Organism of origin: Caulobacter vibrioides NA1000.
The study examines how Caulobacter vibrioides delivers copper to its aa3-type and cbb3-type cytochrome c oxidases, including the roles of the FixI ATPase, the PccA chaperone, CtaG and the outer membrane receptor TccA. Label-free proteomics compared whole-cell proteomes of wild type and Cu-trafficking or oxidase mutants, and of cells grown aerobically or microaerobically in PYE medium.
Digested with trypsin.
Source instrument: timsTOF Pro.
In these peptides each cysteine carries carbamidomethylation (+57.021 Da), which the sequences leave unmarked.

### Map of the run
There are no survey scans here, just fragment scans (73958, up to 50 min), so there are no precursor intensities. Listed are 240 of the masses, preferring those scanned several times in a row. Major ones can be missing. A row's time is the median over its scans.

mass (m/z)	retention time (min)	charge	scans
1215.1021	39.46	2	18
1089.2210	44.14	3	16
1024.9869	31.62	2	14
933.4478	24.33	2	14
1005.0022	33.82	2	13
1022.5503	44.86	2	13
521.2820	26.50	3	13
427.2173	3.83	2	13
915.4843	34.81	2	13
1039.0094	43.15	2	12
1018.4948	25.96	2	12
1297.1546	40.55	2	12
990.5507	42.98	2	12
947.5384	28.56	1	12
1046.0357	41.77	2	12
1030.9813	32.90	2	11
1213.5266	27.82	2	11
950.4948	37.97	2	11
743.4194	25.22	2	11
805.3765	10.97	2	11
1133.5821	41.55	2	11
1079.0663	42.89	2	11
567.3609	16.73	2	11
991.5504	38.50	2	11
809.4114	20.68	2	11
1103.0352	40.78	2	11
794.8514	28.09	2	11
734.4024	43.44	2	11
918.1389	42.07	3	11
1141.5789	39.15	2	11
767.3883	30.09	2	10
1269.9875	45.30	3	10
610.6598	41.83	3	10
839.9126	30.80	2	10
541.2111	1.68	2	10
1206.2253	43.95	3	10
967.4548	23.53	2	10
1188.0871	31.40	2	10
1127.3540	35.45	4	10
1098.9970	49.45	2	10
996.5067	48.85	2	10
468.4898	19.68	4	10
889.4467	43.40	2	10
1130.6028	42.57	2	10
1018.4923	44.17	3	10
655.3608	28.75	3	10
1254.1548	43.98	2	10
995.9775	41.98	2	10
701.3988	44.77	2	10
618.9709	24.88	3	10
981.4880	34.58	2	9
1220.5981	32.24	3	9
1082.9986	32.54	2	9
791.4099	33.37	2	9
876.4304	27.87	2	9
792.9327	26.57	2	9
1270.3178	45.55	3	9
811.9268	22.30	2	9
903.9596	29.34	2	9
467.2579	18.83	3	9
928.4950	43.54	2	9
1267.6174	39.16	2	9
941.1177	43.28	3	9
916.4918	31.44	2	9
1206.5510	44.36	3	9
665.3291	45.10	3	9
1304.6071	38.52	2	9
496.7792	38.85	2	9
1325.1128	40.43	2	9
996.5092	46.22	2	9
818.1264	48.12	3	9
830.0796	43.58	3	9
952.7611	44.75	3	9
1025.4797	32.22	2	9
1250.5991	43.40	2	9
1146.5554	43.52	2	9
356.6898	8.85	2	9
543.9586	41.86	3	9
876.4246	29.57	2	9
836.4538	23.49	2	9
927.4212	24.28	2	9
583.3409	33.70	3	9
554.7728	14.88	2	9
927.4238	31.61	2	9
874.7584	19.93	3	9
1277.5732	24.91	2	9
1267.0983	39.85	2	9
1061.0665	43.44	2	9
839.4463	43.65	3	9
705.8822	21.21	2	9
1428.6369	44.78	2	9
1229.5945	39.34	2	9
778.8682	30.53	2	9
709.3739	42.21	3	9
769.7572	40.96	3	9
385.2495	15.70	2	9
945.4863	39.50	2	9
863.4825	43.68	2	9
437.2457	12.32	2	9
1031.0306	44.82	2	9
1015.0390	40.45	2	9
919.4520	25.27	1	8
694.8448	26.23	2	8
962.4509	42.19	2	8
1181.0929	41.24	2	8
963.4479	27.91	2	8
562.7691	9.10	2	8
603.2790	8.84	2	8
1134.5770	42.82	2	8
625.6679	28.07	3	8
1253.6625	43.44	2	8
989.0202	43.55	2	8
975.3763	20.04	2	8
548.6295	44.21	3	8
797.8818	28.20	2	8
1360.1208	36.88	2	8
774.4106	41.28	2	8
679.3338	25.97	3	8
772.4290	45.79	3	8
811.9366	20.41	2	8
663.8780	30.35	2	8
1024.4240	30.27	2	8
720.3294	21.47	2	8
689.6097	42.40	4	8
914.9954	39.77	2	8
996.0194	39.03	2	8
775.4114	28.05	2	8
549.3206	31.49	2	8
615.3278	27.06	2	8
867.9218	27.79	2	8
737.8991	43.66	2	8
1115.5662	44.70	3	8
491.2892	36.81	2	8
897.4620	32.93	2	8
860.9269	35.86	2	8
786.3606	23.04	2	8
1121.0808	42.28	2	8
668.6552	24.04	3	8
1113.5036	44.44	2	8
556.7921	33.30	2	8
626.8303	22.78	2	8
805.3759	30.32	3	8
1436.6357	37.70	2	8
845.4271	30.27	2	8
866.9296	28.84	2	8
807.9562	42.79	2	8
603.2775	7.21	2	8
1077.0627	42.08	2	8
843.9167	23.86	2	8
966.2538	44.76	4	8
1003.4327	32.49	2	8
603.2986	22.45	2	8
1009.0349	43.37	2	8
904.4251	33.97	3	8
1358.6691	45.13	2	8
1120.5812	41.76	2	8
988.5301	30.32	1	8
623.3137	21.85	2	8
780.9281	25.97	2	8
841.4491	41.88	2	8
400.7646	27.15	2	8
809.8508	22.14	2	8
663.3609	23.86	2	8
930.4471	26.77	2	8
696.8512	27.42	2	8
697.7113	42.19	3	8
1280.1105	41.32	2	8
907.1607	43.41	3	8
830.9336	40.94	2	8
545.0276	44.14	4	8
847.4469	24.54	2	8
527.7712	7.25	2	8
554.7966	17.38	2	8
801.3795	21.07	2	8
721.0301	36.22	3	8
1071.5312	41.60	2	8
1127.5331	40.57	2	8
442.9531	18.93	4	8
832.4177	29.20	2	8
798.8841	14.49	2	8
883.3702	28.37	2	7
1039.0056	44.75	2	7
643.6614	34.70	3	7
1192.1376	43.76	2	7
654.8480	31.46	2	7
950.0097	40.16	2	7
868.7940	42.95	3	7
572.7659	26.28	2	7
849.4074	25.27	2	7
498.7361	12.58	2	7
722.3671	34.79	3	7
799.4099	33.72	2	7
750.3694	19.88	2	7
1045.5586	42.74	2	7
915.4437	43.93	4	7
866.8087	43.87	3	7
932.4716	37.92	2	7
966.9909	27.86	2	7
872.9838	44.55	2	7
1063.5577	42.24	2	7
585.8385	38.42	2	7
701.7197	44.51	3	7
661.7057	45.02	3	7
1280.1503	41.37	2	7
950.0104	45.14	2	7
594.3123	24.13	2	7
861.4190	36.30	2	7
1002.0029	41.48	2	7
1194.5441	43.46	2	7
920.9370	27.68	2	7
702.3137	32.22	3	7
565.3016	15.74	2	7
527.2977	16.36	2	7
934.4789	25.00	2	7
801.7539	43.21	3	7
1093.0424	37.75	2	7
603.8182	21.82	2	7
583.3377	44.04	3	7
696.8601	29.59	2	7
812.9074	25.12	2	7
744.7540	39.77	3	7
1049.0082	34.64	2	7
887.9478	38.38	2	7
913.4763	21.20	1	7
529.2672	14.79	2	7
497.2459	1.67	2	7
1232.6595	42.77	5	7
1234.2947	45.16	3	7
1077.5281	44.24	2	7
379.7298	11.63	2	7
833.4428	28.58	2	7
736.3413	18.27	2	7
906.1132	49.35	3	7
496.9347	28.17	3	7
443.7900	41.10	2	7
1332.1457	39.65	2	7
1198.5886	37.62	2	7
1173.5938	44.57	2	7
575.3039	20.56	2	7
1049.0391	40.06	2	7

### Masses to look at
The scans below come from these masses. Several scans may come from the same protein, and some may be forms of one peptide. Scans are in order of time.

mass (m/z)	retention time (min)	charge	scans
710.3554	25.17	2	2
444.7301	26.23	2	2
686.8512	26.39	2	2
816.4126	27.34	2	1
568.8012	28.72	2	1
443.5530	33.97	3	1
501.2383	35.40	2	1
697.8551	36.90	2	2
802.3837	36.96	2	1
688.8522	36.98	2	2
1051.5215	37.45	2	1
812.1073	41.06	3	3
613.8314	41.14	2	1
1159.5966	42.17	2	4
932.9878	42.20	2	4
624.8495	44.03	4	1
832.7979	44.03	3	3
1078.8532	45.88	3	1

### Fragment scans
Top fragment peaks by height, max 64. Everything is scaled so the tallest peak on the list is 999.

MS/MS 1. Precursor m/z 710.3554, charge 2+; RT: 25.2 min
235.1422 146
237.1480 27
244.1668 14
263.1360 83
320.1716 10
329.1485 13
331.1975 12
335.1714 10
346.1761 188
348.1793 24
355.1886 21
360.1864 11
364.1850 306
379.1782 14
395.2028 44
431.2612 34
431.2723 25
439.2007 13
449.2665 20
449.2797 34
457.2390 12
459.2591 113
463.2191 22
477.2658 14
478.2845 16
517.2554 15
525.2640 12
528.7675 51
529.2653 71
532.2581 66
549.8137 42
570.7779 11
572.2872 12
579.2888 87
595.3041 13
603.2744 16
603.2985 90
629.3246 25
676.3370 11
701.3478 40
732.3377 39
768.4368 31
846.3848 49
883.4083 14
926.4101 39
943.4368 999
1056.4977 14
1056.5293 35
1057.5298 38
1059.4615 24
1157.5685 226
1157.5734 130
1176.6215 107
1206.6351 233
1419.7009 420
Rank 1: YVTLPNEAHGYR [very high, 99%]
From: Aminoacyl peptidase (CCNA_02753, A0A0H3C9W9)
Ion assignments: 235.1422 a2, 263.1360 b2, 320.1716 y2-H2O, 346.1761 b3-H2O, 364.1850 b3, 395.2028 y3, 459.2591 b4-H2O, 463.2191 y8-H2O++, 477.2658 b4, 528.7675 y9++, 532.2581 y4, 570.7779 y10-NH3++, 579.2888 y10++, 603.2985 y5, 701.3478 precursor-H2O++, 732.3377 y6, 846.3848 y7, 926.4101 y8-NH3, 943.4368 y8, 1056.5293 y9, 1057.5298 y9 isotope, 1157.5685 y10, 1419.7009 precursor

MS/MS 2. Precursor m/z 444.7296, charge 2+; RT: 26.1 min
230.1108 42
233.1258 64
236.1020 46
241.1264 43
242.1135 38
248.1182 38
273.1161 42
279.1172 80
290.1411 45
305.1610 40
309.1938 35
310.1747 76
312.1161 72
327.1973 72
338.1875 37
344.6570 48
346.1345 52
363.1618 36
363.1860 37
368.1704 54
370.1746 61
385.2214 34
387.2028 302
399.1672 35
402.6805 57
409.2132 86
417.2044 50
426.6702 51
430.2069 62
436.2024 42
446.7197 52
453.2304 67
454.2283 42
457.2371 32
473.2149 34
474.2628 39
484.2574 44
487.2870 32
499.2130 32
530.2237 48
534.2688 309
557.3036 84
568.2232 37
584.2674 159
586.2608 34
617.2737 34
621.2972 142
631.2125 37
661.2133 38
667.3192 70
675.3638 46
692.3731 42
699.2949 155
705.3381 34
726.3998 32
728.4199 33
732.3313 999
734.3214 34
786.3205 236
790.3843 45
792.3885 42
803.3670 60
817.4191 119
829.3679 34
Rank 1: ALT[Dehydrated]SFPDR [high, 85%]
From: Aminoacyl peptidase (CCNA_02753, A0A0H3C9W9)
Ion assignments: 273.1161 y2-NH3, 290.1411 y2, 370.1746 y3-NH3, 387.2028 y3, 409.2132 y7++, 484.2574 b5-H2O, 534.2688 y4, 621.2972 y5, 817.4191 y7

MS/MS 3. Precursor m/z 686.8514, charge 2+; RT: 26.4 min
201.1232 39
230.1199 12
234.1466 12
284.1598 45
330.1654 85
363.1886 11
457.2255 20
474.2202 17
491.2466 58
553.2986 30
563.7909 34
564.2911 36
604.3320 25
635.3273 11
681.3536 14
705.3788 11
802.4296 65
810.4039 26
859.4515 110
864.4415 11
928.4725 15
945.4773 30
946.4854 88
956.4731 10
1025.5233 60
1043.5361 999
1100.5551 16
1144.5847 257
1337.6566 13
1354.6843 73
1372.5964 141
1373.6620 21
Rank 1: DLTPSGPTIQESK [very high, 99%]
From: Aminoacyl peptidase (CCNA_02753, A0A0H3C9W9)
Ion assignments: 201.1232 a2, 234.1466 y2, 330.1654 b3, 363.1886 y3, 474.2202 y4-NH3, 491.2466 y4, 553.2986 PSGPTI internal, 563.7909 y11-H2O++, 564.2911 y11-H2O++ isotope, 604.3320 y5, 705.3788 y6, 802.4296 y7, 859.4515 y8, 864.4415 b9-H2O, 928.4725 y9-H2O, 946.4854 y9, 1025.5233 y10-H2O, 1043.5361 y10, 1144.5847 y11

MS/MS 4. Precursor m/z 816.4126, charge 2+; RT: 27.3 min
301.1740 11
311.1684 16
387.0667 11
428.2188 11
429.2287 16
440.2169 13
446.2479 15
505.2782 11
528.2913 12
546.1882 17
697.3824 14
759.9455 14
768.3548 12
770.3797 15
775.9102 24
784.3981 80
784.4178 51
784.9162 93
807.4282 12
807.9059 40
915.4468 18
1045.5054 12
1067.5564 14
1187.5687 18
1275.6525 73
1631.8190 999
Rank 1: AAVDAVVAM[Oxidation]GVADRDR [high, 90%]
From: Aminoacyl peptidase (CCNA_02753, A0A0H3C9W9)
Ion assignments: 428.2188 b5, 429.2287 y3-NH3, 446.2479 y3, 697.3824 b8, 770.3797 y7-H2O, 784.4178 precursor-CH4SO++, 784.9162 precursor-CH4SO++ isotope, 807.9059 precursor-NH3++, 1187.5687 y11-NH3, 1275.6525 y12, 1631.8190 precursor

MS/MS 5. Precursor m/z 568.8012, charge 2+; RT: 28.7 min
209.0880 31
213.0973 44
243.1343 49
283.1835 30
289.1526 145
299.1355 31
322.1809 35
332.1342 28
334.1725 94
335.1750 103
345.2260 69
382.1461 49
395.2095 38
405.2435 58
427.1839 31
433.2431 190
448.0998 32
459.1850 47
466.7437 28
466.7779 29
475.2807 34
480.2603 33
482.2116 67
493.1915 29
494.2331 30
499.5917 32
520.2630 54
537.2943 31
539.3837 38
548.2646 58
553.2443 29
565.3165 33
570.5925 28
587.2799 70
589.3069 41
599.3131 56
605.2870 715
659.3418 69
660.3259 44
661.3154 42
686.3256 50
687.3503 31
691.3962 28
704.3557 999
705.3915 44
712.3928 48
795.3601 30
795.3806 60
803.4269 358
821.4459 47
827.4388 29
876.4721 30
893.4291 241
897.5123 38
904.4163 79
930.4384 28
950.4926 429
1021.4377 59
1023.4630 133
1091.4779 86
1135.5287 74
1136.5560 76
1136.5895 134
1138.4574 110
Rank 1: SVFVVGDGASAK [very high, 99%]
From: Aminoacyl peptidase (CCNA_02753, A0A0H3C9W9)
Ion assignments: 334.1725 b3, 433.2431 b4, 466.7437 y10-H2O++, 548.2646 y6, 587.2799 y7-H2O, 605.2870 y7, 704.3557 b7, 803.4269 y9, 950.4926 y10, 1136.5895 precursor

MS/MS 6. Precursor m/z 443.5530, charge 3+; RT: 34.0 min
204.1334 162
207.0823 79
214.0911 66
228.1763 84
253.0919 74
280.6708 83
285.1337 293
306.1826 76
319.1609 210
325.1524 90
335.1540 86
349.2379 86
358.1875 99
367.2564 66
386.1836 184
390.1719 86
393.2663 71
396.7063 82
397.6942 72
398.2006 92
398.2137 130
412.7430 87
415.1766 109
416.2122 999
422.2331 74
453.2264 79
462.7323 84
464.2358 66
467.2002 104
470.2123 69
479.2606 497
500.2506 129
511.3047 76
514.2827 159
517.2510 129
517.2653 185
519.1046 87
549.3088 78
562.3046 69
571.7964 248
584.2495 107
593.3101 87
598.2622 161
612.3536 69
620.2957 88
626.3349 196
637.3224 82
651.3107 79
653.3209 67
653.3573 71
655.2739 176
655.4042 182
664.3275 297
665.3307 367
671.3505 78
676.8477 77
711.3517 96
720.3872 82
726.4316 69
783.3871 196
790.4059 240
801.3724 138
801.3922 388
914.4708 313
Rank 1: GEDLLHFTPDGK [very high, 99%]
From: Aminoacyl peptidase (CCNA_02753, A0A0H3C9W9)
Ion assignments: 204.1334 y2, 285.1337 HF internal, 319.1609 y3, 386.1836 HFT internal, 397.6942 b7-H2O++, 398.2006 y4-H2O, 415.1766 b4, 416.2122 y4, 479.2606 DLLH internal, 511.3047 LLHF internal, 514.2827 y9++, 517.2653 y5, 571.7964 y10++, 664.3275 y6, 665.3307 b6, 783.3871 y7-H2O, 801.3922 y7, 914.4708 y8

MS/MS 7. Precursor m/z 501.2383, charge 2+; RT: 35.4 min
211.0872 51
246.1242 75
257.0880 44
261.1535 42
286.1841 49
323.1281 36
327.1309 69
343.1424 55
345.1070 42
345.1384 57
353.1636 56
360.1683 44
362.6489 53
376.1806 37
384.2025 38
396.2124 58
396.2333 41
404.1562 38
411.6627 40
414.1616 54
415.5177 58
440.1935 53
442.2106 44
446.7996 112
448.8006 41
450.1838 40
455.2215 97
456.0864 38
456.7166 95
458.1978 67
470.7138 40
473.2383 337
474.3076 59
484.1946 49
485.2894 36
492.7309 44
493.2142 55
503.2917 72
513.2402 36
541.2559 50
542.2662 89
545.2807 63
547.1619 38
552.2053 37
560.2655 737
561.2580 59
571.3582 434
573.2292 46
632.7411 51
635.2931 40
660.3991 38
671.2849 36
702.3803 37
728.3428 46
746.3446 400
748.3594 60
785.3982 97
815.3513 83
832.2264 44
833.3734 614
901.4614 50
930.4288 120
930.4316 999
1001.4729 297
Rank 1: APSWSPDGGK [very high, 99%]
From: Aminoacyl peptidase (CCNA_02753, A0A0H3C9W9)
Ion assignments: 261.1535 y3, 327.1309 PDGG internal, 376.1806 y4, 442.2106 b4, 455.2215 y5-H2O, 456.7166 y9-H2O++, 473.2383 y5, 492.7309 precursor-NH3++, 542.2662 y6-H2O, 560.2655 y6, 728.3428 y7-H2O, 746.3446 y7, 833.3734 y8, 930.4316 y9

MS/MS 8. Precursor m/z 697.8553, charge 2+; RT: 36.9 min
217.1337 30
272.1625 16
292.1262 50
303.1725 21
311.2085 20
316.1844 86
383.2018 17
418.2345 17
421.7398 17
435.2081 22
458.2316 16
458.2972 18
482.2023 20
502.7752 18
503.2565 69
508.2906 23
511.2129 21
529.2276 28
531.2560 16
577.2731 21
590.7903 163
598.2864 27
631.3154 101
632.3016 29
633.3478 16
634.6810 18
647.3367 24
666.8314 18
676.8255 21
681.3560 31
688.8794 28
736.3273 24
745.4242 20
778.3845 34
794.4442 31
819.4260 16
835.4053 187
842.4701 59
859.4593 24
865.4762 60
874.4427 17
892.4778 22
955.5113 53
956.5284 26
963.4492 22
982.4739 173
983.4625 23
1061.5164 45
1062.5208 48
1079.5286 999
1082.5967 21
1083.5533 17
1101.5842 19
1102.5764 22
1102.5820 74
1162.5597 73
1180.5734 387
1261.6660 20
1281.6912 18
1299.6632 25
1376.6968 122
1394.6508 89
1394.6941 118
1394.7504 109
Rank 1: TLTPFGFQAEQR [very high, 99%]
From: Aminoacyl peptidase (CCNA_02753, A0A0H3C9W9)
Ion assignments: 316.1844 b3, 503.2565 y4, 531.2560 y9-H2O++, 577.2731 PFGFQ internal, 590.7903 y10++, 631.3154 y5, 647.3367 y11++, 778.3845 y6, 835.4053 y7, 874.4427 b8-H2O, 982.4739 y8, 1061.5164 y9-H2O, 1062.5208 y9-H2O isotope, 1079.5286 y9, 1162.5597 y10-H2O, 1180.5734 y10

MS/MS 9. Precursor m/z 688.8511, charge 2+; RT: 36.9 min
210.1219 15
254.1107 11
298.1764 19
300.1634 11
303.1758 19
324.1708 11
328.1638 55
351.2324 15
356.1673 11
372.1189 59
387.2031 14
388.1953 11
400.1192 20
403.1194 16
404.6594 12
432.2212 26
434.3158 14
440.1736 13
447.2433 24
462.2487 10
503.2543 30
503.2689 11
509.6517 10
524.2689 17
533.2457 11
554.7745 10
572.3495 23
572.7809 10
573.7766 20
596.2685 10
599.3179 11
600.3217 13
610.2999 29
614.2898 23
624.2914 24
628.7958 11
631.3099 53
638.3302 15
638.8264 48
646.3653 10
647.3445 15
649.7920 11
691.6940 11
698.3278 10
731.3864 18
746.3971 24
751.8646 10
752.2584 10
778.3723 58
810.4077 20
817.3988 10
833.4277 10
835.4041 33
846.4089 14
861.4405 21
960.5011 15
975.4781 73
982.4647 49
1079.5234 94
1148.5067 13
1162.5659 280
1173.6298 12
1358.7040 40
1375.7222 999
Against scan 8, the neutral mass is about 18.01 Da lighter. Shared peaks include scan 8's y4, y5, y6, y7, y8 and y9. Moved by the same mass, divided by the ion's charge: that scan's b3 to 298.1764, y10 to 1162.5659, y11++ to 638.3302.
Rank 1: TLT[Dehydrated]PFGFQAEQR [high, 90%]
From: Aminoacyl peptidase (CCNA_02753, A0A0H3C9W9)
Ion assignments: 298.1764 b3, 303.1758 y2, 328.1638 T[Dehydrated]PF internal, 432.2212 y3, 503.2543 y4, 572.7809 y10-H2O++, 599.3179 b6, 614.2898 y5-NH3, 631.3099 y5, 638.3302 y11++, 746.3971 b7, 778.3723 y6, 817.3988 y7-H2O, 835.4041 y7, 982.4647 y8, 1079.5234 y9, 1162.5659 y10

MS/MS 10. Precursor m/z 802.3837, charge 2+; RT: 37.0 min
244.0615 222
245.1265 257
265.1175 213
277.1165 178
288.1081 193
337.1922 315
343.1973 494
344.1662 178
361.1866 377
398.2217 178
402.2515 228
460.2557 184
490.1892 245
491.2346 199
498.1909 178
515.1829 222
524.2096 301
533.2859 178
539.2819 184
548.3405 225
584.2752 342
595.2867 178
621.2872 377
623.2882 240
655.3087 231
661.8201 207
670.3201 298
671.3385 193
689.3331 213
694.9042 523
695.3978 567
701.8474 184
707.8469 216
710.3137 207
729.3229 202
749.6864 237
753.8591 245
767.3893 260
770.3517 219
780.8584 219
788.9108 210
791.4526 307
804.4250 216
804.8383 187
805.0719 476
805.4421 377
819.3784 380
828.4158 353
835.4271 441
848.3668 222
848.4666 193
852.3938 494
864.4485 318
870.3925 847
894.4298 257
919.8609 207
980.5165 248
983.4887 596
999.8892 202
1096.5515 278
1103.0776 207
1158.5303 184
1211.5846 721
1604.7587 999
Rank 1: TYQDLLTNAHDEAL [very high, 99%]
From: Aminoacyl peptidase (CCNA_02753, A0A0H3C9W9)
Ion assignments: 265.1175 b2, 490.1892 b4-H2O, 584.2752 y5, 621.2872 b5, 655.3087 y6, 661.8201 y12-NH3++, 670.3201 y12++, 835.4271 b7, 852.3938 y8-H2O, 870.3925 y8, 983.4887 y9, 1096.5515 y10, 1211.5846 y11

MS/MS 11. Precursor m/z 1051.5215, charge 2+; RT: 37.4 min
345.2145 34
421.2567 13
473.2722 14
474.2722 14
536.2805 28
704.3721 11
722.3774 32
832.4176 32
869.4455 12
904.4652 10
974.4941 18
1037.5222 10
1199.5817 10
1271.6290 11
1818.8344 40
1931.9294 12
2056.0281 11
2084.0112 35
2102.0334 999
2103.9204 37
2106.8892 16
Rank 1: VAIHDSVFMQAAPFDGAPTK [very high, 99%]
From: Aminoacyl peptidase (CCNA_02753, A0A0H3C9W9)
Ion assignments: 345.2145 y3, 421.2567 b4, 473.2722 y5, 536.2805 b5, 704.3721 b7-H2O, 722.3774 b7, 832.4176 y8, 869.4455 b8, 974.4941 y10, 1199.5817 b11, 1818.8344 y17, 1931.9294 y18, 2102.0334 precursor

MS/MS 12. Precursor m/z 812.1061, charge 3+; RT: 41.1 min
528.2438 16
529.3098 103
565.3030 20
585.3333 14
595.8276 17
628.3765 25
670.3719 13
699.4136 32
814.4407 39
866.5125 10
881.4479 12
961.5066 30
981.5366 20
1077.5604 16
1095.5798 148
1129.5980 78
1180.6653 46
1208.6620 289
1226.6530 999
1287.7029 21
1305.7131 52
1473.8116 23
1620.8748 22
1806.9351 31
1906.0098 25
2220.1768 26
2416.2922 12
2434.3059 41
Rank 1: TLVDRPLADNLPPAFDAVPTGVR [very high, 99%]
From: Aminoacyl peptidase (CCNA_02753, A0A0H3C9W9)
Ion assignments: 528.2438 PPAFD internal, 529.3098 y5, 565.3030 y11++, 585.3333 b5, 595.8276 b11-H2O++, 628.3765 y6, 670.3719 y13++, 699.4136 y7, 814.4407 y8, 866.5125 b8, 961.5066 y9, 981.5366 b9, 1077.5604 b10-H2O, 1095.5798 b10, 1129.5980 y11, 1180.6653 a11, 1208.6620 b11, 1226.6530 y12, 1287.7029 b12-H2O, 1305.7131 b12, 1473.8116 b14, 1620.8748 b15, 1806.9351 b17, 1906.0098 b18, 2220.1768 y21, 2434.3059 precursor

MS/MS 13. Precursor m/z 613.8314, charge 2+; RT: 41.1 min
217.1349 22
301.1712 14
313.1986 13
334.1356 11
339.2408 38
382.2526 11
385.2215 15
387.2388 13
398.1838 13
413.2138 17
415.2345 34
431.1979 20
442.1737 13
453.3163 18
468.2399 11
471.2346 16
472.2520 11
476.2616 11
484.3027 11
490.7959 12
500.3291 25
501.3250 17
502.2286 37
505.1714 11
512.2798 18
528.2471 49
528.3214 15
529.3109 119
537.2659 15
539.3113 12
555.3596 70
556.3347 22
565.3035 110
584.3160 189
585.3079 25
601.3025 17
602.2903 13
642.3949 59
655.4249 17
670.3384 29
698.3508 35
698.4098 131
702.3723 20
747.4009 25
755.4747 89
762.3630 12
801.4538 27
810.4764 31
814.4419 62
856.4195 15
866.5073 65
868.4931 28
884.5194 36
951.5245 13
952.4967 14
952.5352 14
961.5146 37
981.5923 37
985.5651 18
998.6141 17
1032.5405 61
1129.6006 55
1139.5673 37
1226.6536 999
Compared with scan 12, the neutral mass is about 1207.65 Da lighter. The peaks in common include scan 12's y5, y8, y9, y11 and y11++. Moved by the same mass: scan 12's b18 to 698.3508 (b7 here).
Rank 1: PPAFDAVPTGVR [very high, 99%]
From: Aminoacyl peptidase (CCNA_02753, A0A0H3C9W9)
Ion assignments: 313.1986 y3-H2O, 385.2215 a4, 413.2138 b4, 415.2345 y4-NH3, 472.2520 y9-H2O++, 512.2798 y5-NH3, 528.2471 b5, 529.3109 y5, 565.3035 y11++, 698.3508 b7, 814.4419 y8, 961.5146 y9, 1032.5405 y10, 1129.6006 y11, 1226.6536 precursor

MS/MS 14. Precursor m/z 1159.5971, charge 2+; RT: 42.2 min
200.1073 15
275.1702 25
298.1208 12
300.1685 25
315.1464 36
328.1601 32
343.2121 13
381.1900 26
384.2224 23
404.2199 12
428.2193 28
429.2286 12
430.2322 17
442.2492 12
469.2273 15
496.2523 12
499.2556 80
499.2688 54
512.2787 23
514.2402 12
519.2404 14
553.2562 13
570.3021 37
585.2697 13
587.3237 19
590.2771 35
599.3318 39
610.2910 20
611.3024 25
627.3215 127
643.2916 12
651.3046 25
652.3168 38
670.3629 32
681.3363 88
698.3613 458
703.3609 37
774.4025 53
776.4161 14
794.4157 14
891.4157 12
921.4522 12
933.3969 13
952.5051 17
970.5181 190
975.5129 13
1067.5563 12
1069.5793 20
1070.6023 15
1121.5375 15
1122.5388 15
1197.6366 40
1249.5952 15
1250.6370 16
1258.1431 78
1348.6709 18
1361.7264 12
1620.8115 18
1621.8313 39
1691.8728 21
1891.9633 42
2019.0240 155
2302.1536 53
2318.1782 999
Rank 1: LWQAQAPYYQVPVALADEAGK [very high, 99%]
From: Aminoacyl peptidase (CCNA_02753, A0A0H3C9W9)
Ion assignments: 275.1702 y3, 300.1685 b2, 315.1464 WQ internal, 328.1601 QAQ internal, 404.2199 y4, 499.2688 b4, 514.2402 WQAQ internal, 519.2404 y5, 590.2771 y6, 599.3318 y12++, 610.2910 b5-NH3, 627.3215 b5, 670.3629 a6, 681.3363 b6-NH3, 698.3613 b6, 703.3609 y7, 774.4025 y8, 952.5051 y10-H2O, 970.5181 y10, 1069.5793 y11, 1121.5375 b9, 1122.5388 b9 isotope, 1197.6366 y12, 1249.5952 b10, 1348.6709 b11, 1620.8115 y15, 1691.8728 y16, 2019.0240 y19, 2318.1782 precursor

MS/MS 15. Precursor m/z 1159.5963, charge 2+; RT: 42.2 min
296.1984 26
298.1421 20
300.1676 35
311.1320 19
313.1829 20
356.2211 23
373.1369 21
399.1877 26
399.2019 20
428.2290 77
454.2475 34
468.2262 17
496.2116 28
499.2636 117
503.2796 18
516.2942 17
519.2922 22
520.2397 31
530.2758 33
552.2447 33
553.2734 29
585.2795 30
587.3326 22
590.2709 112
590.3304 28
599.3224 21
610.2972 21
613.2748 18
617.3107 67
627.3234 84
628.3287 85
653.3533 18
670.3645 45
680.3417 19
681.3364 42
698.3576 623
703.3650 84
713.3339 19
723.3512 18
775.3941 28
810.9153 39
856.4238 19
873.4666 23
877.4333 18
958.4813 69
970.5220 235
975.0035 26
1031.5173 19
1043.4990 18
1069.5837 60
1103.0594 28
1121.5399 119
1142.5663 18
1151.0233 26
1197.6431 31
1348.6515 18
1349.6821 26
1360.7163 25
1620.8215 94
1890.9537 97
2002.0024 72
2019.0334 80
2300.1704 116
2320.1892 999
Same precursor as scan 14 and at about the same time. Shared peaks include that scan's y6, y7, y10, y11, y12, y12++, y15 and y19.
Rank 1: LWQAQAPYYQVPVALADEAGK [very high, 99%]
From: Aminoacyl peptidase (CCNA_02753, A0A0H3C9W9)
Ion assignments: 296.1984 VPV internal, 300.1676 b2, 373.1369 DEAG internal, 428.2290 b3, 499.2636 b4, 552.2447 PYYQ internal, 590.2709 y6, 590.3304 y12-H2O++, 599.3224 y12++, 610.2972 b5-NH3, 627.3234 b5, 670.3645 a6, 680.3417 b6-H2O, 681.3364 b6-NH3, 698.3576 b6, 703.3650 y7, 810.9153 y15++, 873.4666 y9, 958.4813 b8, 970.5220 y10, 1069.5837 y11, 1103.0594 y20++, 1121.5399 b9, 1197.6431 y12, 1348.6515 b11, 1360.7163 y13, 1620.8215 y15, 1890.9537 y18, 2002.0024 y19-NH3, 2019.0334 y19

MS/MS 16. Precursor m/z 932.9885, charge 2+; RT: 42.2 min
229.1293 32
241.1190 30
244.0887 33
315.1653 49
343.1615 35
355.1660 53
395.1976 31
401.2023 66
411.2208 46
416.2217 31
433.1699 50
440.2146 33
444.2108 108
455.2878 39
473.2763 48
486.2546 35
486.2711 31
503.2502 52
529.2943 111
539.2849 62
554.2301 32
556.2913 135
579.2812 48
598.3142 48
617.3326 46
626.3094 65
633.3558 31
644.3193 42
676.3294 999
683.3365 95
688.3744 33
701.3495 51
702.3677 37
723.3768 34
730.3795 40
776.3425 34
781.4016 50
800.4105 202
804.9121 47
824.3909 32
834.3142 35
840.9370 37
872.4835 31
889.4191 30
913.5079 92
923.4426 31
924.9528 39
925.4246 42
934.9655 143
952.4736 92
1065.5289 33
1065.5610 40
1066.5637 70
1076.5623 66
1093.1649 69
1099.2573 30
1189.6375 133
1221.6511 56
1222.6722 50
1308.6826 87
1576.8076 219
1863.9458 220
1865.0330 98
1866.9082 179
Rank 1: ADGVTLSGVLYLPPGYDK [very high, 99%]
From: Aminoacyl peptidase (CCNA_02753, A0A0H3C9W9)
Ion assignments: 244.0887 b3, 315.1653 a4, 343.1615 b4, 433.1699 PGYD internal, 444.2108 b5, 539.2849 b6-H2O, 579.2812 y5, 626.3094 b7-H2O, 644.3193 b7, 676.3294 y6, 683.3365 b8-H2O, 701.3495 b8, 800.4105 b9, 913.5079 b10, 952.4736 y8, 1065.5610 y9, 1076.5623 b11, 1189.6375 b12, 1221.6511 y11, 1308.6826 y12

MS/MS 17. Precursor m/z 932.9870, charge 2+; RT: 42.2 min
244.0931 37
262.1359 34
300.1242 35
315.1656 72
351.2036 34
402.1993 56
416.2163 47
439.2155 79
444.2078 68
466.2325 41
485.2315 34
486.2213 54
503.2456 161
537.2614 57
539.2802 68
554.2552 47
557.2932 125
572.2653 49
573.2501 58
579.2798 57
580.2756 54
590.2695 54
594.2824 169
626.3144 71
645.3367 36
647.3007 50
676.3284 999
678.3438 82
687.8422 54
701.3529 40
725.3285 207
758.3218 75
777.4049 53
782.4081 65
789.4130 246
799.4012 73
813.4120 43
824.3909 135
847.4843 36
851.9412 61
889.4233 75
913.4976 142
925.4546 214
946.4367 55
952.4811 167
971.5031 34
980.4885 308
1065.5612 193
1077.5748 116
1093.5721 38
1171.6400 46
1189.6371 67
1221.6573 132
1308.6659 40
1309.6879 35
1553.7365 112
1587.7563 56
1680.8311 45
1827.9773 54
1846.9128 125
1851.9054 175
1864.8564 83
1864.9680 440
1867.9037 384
Same precursor as scan 16 and at about the same time. The peaks in common include scan 16's b10, b12, y5, y6, y8, y9, y11 and y12.
Rank 1: ADGVTLSGVLYLPPGYDK [very high, 99%]
From: Aminoacyl peptidase (CCNA_02753, A0A0H3C9W9)
Ion assignments: 244.0931 b3, 262.1359 y2, 416.2163 a5, 444.2078 b5, 539.2802 b6-H2O, 557.2932 b6, 579.2798 y5, 626.3144 b7-H2O, 676.3284 y6, 701.3529 b8, 782.4081 b9-H2O, 789.4130 y7, 913.4976 b10, 952.4811 y8, 1065.5612 y9, 1171.6400 b12-H2O, 1189.6371 b12, 1221.6573 y11, 1308.6659 y12, 1864.9680 precursor

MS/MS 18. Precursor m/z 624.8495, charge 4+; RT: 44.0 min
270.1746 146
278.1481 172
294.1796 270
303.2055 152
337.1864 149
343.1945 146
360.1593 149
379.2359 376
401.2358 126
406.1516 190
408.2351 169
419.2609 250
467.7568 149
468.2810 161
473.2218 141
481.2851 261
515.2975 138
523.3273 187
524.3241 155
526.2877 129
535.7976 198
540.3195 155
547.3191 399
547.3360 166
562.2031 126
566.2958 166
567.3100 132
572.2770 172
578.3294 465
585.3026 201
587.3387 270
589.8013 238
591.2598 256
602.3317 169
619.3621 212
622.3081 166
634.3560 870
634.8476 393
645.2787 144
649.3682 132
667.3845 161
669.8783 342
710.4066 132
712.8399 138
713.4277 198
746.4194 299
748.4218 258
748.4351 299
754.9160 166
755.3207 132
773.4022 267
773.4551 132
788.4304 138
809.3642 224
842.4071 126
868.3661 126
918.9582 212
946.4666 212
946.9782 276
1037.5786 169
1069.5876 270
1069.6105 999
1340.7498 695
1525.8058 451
Rank 1: APPAPIAQILDAAPTPSIAVSPDRK [high, 90%]
From: Aminoacyl peptidase (CCNA_02753, A0A0H3C9W9)
Ion assignments: 337.1864 b4, 379.2359 PAPI internal, 468.2810 PSIAV internal, 515.2975 y4, 523.3273 PIAQI internal, 547.3191 b6, 578.3294 PAPIAQ internal, 585.3026 y5-NH3, 602.3317 y5, 634.3560 y12++, 669.8783 y13++, 746.4194 b8, 1069.6105 y10

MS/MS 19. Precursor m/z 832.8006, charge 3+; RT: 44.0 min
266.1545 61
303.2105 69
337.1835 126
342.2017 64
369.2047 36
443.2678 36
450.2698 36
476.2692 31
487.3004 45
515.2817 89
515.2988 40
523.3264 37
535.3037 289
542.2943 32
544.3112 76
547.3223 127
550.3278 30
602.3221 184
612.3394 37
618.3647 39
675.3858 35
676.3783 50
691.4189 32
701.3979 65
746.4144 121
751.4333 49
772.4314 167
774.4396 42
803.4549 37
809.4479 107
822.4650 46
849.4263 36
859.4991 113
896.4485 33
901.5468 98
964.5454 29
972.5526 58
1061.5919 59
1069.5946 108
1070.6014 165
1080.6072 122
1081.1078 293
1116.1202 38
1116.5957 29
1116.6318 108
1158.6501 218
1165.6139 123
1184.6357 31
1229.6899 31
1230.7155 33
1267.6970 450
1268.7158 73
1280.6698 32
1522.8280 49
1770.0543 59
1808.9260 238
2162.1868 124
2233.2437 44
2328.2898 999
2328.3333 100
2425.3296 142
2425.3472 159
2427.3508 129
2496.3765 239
The same neutral mass as scan 18, in a different charge state and at about the same time. Shared peaks include scan 18's b4, b6, b8, y4, y5 and y10.
Rank 1: APPAPIAQILDAAPTPSIAVSPDRK [very high, 99%]
From: Aminoacyl peptidase (CCNA_02753, A0A0H3C9W9)
Ion assignments: 266.1545 b3, 303.2105 y2, 337.1835 b4, 342.2017 y6-H2O++, 443.2678 y8++, 450.2698 PAPIA internal, 515.2988 y4, 523.3264 PIAQI internal, 535.3037 y10++, 547.3223 b6, 602.3221 y5, 618.3647 b7, 701.3979 y6, 746.4144 b8, 772.4314 y7, 859.4991 b9, 972.5526 y9, 1069.5946 y10, 1070.6014 b11-NH3, 1080.6072 y21++, 1081.1078 y21++ isotope, 1116.1202 y22++, 1158.6501 b12, 1229.6899 b13, 1267.6970 y12, 2328.2898 y23, 2425.3472 y24, 2496.3765 precursor

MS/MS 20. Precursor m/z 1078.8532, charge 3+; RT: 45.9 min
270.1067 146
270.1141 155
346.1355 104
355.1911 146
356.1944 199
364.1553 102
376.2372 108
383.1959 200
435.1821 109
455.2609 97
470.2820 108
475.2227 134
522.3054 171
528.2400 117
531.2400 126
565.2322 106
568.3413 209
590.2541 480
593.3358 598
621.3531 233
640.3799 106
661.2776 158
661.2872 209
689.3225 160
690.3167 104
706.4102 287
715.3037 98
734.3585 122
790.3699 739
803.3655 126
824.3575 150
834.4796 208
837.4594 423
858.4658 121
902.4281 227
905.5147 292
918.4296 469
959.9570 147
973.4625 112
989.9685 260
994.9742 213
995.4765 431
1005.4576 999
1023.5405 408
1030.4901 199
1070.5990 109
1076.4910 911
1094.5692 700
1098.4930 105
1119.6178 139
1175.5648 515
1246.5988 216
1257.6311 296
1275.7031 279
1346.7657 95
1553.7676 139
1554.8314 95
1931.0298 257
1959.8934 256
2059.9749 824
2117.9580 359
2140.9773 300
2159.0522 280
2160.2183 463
Rank 1: DGPLPLLMWAYPAEFTDAAVASQTVDEGNR [very high, 99%]
From: Aminoacyl peptidase (CCNA_02753, A0A0H3C9W9)
Ion assignments: 270.1067 b3, 383.1959 b4, 475.2227 y4, 590.2541 y5, 593.3358 b6, 661.2872 PAEFTD internal, 689.3225 y6, 706.4102 b7, 790.3699 y7, 837.4594 b8, 918.4296 y8, 1005.4576 y9, 1023.5405 b9, 1076.4910 y10, 1094.5692 b10, 1175.5648 y11, 1246.5988 y12, 1257.6311 b11, 1959.8934 y19-H2O, 2059.9749 b19, 2140.9773 y20, 2159.0522 b20

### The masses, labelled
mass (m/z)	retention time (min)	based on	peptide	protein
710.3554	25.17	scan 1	YVTLPNEAHGYR	Aminoacyl peptidase (A0A0H3C9W9)
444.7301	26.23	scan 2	ALT[Dehydrated]SFPDR	Aminoacyl peptidase (A0A0H3C9W9)
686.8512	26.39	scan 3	DLTPSGPTIQESK	Aminoacyl peptidase (A0A0H3C9W9)
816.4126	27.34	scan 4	AAVDAVVAM[Oxidation]GVADRDR	Aminoacyl peptidase (A0A0H3C9W9)
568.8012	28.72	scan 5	SVFVVGDGASAK	Aminoacyl peptidase (A0A0H3C9W9)
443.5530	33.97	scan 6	GEDLLHFTPDGK	Aminoacyl peptidase (A0A0H3C9W9)
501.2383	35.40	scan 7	APSWSPDGGK	Aminoacyl peptidase (A0A0H3C9W9)
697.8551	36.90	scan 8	TLTPFGFQAEQR	Aminoacyl peptidase (A0A0H3C9W9)
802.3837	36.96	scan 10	TYQDLLTNAHDEAL	Aminoacyl peptidase (A0A0H3C9W9)
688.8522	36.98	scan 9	TLT[Dehydrated]PFGFQAEQR	Aminoacyl peptidase (A0A0H3C9W9)
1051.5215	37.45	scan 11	VAIHDSVFMQAAPFDGAPTK	Aminoacyl peptidase (A0A0H3C9W9)
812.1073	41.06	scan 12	TLVDRPLADNLPPAFDAVPTGVR	Aminoacyl peptidase (A0A0H3C9W9)
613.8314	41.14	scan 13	PPAFDAVPTGVR	Aminoacyl peptidase (A0A0H3C9W9)
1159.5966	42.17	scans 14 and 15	LWQAQAPYYQVPVALADEAGK	Aminoacyl peptidase (A0A0H3C9W9)
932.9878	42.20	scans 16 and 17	ADGVTLSGVLYLPPGYDK	Aminoacyl peptidase (A0A0H3C9W9)
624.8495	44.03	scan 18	APPAPIAQILDAAPTPSIAVSPDRK	Aminoacyl peptidase (A0A0H3C9W9)
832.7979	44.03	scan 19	APPAPIAQILDAAPTPSIAVSPDRK	Aminoacyl peptidase (A0A0H3C9W9)
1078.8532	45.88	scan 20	DGPLPLLMWAYPAEFTDAAVASQTVDEGNR	Aminoacyl peptidase (A0A0H3C9W9)

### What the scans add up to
- Scans 1, 2, 3, 4, 5, 6, 7, 8, 9, 10, 11, 12, 13, 14, 15, 16, 17, 18, 19 and 20: 16 peptides of Aminoacyl peptidase (CCNA_02753, A0A0H3C9W9). These scans cover residues 35-59, 128-137, 201-213, 221-234, 308-330, 357-376, 446-469, 488-508, 536-543, 560-577, 580-609, 658-673, 709-720 and 779-790 of its 819 residues.